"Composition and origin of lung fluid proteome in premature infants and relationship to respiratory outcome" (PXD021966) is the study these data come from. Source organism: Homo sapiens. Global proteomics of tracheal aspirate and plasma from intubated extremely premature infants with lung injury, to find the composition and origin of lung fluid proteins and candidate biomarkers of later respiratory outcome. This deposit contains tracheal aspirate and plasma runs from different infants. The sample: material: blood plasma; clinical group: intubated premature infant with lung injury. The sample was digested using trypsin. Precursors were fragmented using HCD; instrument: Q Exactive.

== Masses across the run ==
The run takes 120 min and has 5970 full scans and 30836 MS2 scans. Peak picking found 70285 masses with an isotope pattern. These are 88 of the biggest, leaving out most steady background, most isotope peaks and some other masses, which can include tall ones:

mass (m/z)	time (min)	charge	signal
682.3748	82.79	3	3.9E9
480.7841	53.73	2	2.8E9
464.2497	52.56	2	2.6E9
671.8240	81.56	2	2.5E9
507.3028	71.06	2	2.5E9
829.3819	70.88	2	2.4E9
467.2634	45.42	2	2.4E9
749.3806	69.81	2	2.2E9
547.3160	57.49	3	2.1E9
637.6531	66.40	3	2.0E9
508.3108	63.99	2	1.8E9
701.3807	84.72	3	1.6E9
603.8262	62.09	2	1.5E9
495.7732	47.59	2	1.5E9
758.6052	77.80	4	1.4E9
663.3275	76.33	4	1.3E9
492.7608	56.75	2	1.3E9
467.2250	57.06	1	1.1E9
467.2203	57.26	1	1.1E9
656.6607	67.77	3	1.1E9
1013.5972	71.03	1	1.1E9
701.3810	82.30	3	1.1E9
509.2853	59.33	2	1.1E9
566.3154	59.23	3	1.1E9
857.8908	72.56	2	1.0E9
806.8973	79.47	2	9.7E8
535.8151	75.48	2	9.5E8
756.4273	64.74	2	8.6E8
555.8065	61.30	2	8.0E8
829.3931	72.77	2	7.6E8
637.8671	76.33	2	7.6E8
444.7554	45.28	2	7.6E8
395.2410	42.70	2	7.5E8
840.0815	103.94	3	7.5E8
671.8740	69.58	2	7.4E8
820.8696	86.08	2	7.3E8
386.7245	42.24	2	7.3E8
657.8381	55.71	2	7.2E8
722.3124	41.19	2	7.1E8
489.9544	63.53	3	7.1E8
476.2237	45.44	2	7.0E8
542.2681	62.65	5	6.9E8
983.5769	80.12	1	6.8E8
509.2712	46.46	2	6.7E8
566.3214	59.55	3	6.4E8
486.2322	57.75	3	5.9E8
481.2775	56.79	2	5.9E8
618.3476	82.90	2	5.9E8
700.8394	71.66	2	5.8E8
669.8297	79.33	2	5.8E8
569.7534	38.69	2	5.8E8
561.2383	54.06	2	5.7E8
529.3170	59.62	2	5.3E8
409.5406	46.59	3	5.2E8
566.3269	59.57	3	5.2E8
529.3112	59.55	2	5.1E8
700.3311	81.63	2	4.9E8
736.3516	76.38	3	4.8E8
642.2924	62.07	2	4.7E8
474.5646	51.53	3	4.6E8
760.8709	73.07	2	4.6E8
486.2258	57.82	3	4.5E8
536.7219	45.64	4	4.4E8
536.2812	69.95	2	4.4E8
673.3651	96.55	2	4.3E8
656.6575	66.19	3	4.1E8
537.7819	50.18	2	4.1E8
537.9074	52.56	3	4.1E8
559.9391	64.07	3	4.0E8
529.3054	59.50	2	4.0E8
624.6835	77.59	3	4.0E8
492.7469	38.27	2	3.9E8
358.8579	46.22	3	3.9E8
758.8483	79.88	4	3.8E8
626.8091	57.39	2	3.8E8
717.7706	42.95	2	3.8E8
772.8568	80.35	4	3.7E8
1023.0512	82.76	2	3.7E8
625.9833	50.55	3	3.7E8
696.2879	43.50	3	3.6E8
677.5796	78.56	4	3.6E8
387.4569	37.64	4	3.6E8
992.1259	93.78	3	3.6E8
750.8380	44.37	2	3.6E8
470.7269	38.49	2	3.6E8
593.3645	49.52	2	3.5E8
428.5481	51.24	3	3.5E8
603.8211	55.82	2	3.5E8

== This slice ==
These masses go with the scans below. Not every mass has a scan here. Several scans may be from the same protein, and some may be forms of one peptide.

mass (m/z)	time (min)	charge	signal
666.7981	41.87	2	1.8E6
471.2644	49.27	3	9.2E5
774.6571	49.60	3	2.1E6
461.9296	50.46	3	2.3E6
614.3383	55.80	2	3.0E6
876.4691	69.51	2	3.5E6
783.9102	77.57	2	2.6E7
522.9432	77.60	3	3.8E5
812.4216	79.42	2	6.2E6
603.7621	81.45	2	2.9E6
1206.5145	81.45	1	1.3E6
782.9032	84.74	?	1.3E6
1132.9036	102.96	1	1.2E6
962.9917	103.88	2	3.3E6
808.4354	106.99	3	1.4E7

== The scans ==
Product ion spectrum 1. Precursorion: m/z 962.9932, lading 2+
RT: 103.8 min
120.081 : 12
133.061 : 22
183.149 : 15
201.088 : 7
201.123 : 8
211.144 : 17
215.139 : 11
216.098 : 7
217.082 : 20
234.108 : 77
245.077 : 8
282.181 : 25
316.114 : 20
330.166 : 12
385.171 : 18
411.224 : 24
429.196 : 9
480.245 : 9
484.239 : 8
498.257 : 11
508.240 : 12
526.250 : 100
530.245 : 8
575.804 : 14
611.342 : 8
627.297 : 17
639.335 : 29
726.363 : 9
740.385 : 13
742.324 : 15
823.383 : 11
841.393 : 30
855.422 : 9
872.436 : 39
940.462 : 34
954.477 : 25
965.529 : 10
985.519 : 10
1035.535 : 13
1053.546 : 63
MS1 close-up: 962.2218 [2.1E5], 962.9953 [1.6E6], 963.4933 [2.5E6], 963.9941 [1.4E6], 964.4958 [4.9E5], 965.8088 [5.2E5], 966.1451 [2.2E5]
Likeliest peptide: VPTADLEDVLPLAEDITN
Est. probability: 90%
Explained peaks: 133.061 y1, 183.149 LP-CO internal, 201.088 AE internal, 211.144 LP internal, 215.139 IT internal, 216.098 y2-H2O, 217.082 y2-NH3, 234.108 y2, 245.077 ED internal, 282.181 PLA internal, 316.114 AED internal, 330.166 y3-NH3, 385.171 PTAD internal, 411.224 PLAE internal, 429.196 ADLE internal, 484.239 b5, 498.257 PTADL internal, 526.250 PLAED internal, 627.297 PTADLE internal, 639.335 PLAEDI internal, 726.363 b7, 823.383 b8-H2O, 841.393 b8, 872.436 y8, 940.462 b9, 954.477 p-NH3++, 985.519 y9, 1035.535 b10-H2O, 1053.546 b10

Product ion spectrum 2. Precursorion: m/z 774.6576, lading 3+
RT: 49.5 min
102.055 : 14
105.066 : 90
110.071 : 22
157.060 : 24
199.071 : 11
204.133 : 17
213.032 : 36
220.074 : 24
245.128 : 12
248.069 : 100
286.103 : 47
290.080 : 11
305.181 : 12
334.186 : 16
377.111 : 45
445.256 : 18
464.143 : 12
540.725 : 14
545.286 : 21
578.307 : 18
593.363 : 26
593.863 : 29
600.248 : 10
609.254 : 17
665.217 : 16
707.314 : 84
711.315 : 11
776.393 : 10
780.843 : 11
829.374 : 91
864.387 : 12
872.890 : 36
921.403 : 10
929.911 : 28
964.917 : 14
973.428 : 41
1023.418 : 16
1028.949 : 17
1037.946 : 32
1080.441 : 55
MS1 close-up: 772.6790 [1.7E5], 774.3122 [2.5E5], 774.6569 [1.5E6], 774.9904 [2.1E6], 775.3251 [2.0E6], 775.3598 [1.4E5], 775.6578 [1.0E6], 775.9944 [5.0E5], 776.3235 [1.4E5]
Likeliest peptide: unassigned

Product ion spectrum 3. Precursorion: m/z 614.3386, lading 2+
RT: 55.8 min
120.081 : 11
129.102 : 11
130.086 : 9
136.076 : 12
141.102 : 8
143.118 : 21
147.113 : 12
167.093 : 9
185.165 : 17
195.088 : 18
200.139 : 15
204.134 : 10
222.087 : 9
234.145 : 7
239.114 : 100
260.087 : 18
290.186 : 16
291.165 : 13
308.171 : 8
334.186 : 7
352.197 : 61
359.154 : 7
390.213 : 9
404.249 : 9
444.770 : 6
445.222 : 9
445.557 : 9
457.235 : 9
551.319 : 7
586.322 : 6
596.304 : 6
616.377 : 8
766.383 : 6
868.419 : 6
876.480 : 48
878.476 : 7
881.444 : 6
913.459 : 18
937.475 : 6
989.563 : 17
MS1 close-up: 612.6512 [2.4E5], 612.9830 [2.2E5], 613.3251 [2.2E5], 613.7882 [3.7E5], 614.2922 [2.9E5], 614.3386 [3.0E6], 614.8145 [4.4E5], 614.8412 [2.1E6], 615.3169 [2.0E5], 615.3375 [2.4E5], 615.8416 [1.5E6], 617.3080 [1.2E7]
Likeliest peptide: no confident match

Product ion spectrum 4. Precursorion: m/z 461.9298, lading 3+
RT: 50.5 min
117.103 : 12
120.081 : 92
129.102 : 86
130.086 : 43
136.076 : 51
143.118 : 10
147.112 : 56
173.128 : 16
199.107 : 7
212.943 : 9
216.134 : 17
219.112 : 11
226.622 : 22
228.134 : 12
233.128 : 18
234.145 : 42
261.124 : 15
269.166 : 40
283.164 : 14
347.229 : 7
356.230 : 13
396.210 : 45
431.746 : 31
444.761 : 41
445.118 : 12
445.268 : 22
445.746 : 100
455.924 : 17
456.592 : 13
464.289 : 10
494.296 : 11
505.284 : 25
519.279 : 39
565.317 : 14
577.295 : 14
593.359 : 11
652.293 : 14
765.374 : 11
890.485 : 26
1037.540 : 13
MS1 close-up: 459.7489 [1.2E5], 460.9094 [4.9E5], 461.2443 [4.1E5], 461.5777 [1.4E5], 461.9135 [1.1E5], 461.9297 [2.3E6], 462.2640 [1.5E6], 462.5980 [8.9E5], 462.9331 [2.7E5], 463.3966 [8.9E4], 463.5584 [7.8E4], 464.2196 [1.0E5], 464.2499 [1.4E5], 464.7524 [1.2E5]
Likeliest peptide: RTH[+57.0215]LPEVFLSK
Est. probability: 60%
Competing matches: [+57.0215]-RTHLPEVFLSK (prob. 10%)
Localization is not certain.
Explained peaks for the first candidate: 120.081 immonium F, 129.102 y1-H2O, 130.086 y1-NH3, 147.112 y1, 216.134 y2-H2O, 226.622 b3++, 234.145 y2, 283.164 b4++, 347.229 y3, 396.210 b6++, 445.746 b7++, 455.924 p-H2O+++, 494.296 y4, 519.279 b8++, 565.317 b4, 593.359 y5, 890.485 b7, 1037.540 b8

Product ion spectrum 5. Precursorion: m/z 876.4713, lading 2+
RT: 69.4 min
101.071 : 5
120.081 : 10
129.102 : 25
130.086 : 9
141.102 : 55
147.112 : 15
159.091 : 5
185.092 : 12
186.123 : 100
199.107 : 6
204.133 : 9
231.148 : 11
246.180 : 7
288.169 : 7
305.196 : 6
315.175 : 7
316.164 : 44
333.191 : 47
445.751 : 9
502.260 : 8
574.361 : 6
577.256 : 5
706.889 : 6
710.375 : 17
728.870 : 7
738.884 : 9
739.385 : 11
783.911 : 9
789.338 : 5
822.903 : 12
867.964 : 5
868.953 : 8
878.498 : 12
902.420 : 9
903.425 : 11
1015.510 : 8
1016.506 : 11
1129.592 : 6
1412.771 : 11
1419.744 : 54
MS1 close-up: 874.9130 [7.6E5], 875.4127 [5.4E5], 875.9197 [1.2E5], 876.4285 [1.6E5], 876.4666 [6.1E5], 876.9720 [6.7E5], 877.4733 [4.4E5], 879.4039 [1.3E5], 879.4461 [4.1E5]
Likeliest peptide: [+57.0215]-KFPSGTFEQVSQLVK
Est. probability: 25%
Competing matches: K[+57.0215]FPSGTFEQVSQLVK (prob. 15%)
Localization is not certain.
Explained peaks for the first candidate: 101.071 immonium Q, 120.081 immonium F, 129.102 y1-H2O, 130.086 y1-NH3, 147.112 y1, 185.092 PS internal, 186.123 b1, 246.180 y2, 305.196 a2, 316.164 b2-NH3, 333.191 b2, 710.375 y13++, 783.911 y14++, 1419.744 y13

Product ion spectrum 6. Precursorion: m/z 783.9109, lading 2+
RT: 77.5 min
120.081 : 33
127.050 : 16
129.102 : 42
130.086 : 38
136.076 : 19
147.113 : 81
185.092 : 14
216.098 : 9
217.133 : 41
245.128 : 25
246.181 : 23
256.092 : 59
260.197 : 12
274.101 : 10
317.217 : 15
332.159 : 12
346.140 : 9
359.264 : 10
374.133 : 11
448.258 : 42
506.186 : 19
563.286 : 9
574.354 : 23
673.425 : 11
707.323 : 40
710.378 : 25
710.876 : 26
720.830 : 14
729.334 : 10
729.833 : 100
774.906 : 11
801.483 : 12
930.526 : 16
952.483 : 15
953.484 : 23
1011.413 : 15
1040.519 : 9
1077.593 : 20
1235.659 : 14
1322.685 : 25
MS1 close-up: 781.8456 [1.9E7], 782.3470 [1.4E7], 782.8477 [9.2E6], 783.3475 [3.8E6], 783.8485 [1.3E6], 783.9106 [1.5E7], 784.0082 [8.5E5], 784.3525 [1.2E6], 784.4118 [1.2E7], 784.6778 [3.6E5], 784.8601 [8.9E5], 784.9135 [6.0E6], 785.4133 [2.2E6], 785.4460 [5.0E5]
Likeliest peptide: FPSGTFEQVSQLVK
Est. probability: 99%
Explained peaks: 120.081 immonium F, 129.102 y1-H2O, 130.086 y1-NH3, 147.113 y1, 185.092 PS internal, 216.098 SQ internal, 217.133 a2, 245.128 b2, 246.181 y2, 332.159 b3, 359.264 y3, 574.354 y5, 673.425 y6, 710.378 y13++, 710.876 y13++ isotope, 774.906 p-H2O++, 801.483 y7, 930.526 y8, 1077.593 y9, 1235.659 y11, 1322.685 y12

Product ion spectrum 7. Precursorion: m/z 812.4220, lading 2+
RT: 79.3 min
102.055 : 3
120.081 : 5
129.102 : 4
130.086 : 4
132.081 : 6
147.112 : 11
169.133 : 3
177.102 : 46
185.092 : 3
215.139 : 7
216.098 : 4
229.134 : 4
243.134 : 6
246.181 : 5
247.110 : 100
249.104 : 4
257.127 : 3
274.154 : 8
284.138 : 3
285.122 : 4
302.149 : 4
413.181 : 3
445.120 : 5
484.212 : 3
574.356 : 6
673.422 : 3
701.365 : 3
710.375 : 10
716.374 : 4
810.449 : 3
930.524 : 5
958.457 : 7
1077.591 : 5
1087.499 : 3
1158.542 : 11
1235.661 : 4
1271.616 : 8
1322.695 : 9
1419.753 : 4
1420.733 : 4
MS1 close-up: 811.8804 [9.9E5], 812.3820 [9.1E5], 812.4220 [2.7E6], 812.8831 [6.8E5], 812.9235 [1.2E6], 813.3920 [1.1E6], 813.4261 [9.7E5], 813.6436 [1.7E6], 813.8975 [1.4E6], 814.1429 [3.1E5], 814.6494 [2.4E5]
Compared with scan 6, the neutral mass is about 57.02 Da heavier. Recurring here: that scan's y2, y5, y6, y8, y9, y11, y12 and y13++. Shifted by that mass: scan 6's b2 to 302.149.
Likeliest peptide: [+57.0215]-FPSGTFEQVSQLVK
Est. probability: 85%
Explained peaks: 102.055 immonium E, 120.081 immonium F, 129.102 y1-H2O, 130.086 y1-NH3, 147.112 y1, 177.102 a1, 185.092 PS internal, 216.098 SQ internal, 246.181 y2, 274.154 a2, 284.138 b2-H2O, 302.149 b2, 574.356 y5, 673.422 y6, 701.365 y13-H2O++, 710.375 y13++, 930.524 y8, 1077.591 y9, 1235.661 y11, 1322.695 y12, 1419.753 y13

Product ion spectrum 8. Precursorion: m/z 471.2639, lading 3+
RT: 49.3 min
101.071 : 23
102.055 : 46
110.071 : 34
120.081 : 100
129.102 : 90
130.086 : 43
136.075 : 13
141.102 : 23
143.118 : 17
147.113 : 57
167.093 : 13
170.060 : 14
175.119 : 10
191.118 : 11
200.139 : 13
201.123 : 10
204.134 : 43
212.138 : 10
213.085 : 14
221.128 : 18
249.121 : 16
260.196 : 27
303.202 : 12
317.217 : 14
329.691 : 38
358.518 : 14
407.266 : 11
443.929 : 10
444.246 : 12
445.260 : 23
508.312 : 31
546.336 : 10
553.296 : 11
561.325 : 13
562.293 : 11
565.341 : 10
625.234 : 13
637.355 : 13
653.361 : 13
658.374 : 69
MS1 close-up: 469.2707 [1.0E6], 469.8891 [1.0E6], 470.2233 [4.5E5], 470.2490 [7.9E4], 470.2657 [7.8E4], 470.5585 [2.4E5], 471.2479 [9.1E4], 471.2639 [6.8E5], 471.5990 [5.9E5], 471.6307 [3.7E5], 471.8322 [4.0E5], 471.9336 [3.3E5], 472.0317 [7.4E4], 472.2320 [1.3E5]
Likeliest peptide: no reliable match

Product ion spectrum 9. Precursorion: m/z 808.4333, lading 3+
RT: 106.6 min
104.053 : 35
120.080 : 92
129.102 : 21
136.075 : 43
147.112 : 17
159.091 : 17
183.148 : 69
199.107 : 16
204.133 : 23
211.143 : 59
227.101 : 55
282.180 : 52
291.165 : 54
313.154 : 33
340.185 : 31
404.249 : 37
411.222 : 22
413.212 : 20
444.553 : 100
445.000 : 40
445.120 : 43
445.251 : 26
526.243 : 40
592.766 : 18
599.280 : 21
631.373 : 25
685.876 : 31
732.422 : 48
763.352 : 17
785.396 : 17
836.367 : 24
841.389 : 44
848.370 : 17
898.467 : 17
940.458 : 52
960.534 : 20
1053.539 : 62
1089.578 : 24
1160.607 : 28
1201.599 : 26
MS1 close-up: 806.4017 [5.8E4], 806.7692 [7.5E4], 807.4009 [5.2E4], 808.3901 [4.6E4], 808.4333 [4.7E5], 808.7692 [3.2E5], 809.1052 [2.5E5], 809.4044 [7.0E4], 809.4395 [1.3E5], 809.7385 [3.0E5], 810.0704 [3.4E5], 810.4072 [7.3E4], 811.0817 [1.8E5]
Likeliest peptide: unknown

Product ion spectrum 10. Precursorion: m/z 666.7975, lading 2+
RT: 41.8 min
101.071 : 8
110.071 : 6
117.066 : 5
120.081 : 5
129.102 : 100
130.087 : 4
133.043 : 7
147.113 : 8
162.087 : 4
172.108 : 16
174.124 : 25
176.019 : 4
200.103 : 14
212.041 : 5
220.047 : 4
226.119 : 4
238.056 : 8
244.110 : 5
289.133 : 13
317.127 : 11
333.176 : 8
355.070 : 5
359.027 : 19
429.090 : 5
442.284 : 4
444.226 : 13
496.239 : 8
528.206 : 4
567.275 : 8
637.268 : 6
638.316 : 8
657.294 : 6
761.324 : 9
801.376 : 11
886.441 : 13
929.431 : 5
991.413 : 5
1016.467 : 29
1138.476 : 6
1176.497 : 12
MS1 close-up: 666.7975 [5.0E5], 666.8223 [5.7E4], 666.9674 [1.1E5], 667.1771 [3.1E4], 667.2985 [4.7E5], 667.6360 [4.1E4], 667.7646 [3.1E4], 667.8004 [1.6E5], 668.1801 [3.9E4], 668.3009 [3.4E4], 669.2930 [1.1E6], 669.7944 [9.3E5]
Likeliest peptide: [+57.0215]-VC[+57.0215]SQYAAYGEK
Est. probability: 85%
Explained peaks: 101.071 immonium Q, 129.102 a1, 130.087 y1-NH3, 133.043 immonium C(cam), 147.113 y1, 289.133 a2, 317.127 b2, 333.176 y3, 496.239 y4, 567.275 y5, 638.316 y6, 801.376 y7, 929.431 y8, 1016.467 y9, 1176.497 y10

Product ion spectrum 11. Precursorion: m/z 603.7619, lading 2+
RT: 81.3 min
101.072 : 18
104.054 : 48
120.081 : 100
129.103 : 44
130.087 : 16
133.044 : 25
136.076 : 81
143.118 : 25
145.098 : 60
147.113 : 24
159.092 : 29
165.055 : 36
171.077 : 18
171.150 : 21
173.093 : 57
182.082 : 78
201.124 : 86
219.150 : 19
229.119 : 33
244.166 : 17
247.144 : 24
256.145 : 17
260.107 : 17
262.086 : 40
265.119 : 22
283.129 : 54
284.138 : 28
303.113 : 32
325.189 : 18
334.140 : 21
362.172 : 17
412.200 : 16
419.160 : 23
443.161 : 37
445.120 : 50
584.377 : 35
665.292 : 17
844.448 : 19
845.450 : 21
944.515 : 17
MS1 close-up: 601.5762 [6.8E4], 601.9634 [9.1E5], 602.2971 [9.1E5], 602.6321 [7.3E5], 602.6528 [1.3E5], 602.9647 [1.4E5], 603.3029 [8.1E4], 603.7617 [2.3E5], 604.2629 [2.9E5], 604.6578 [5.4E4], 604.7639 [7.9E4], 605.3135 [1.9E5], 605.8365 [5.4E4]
Likeliest peptide: TAMDVFVC[+57.0215]TY
Est. probability: 99%
Explained peaks: 104.054 immonium M, 120.081 immonium F, 133.044 immonium C(cam), 136.076 immonium Y, 145.098 a2, 173.093 b2, 182.082 y1, 219.150 VF-CO internal, 247.144 VF internal, 260.107 VC[+57.0215] internal, 262.086 C[+57.0215]T internal, 265.119 y2-H2O, 283.129 y2, 362.172 DVF internal, 419.160 b4, 443.161 y3, 665.292 b6

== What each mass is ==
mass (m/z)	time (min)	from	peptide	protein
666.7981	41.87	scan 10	[+57.0215]-VC[+57.0215]SQYAAYGEK	GC
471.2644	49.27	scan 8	no label	-
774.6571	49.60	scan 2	no label	-
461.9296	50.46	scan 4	RTH[+57.0215]LPEVFLSK (uncertain)	GC, if the peptide is right
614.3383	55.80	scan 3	no label	-
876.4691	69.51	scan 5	[+57.0215]-KFPSGTFEQVSQLVK (only a guess)	GC, if the peptide is right
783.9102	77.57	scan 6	FPSGTFEQVSQLVK	GC
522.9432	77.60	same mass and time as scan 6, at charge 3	FPSGTFEQVSQLVK	GC
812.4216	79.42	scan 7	[+57.0215]-FPSGTFEQVSQLVK	GC
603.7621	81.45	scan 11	TAMDVFVC[+57.0215]TY	GC
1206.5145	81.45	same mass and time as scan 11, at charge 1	TAMDVFVC[+57.0215]TY	GC
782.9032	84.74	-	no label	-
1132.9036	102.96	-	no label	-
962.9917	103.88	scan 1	VPTADLEDVLPLAEDITN	GC
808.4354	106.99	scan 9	no label	-

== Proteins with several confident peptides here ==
- Scans 1, 6, 7, 10 and 11: 4 peptides of Vitamin D-binding protein (GC, P02774). These scans cover residues 52-65, 219-229, 243-260 and 304-313 of its 474 residues. Scans 4 and 5 may belong here too.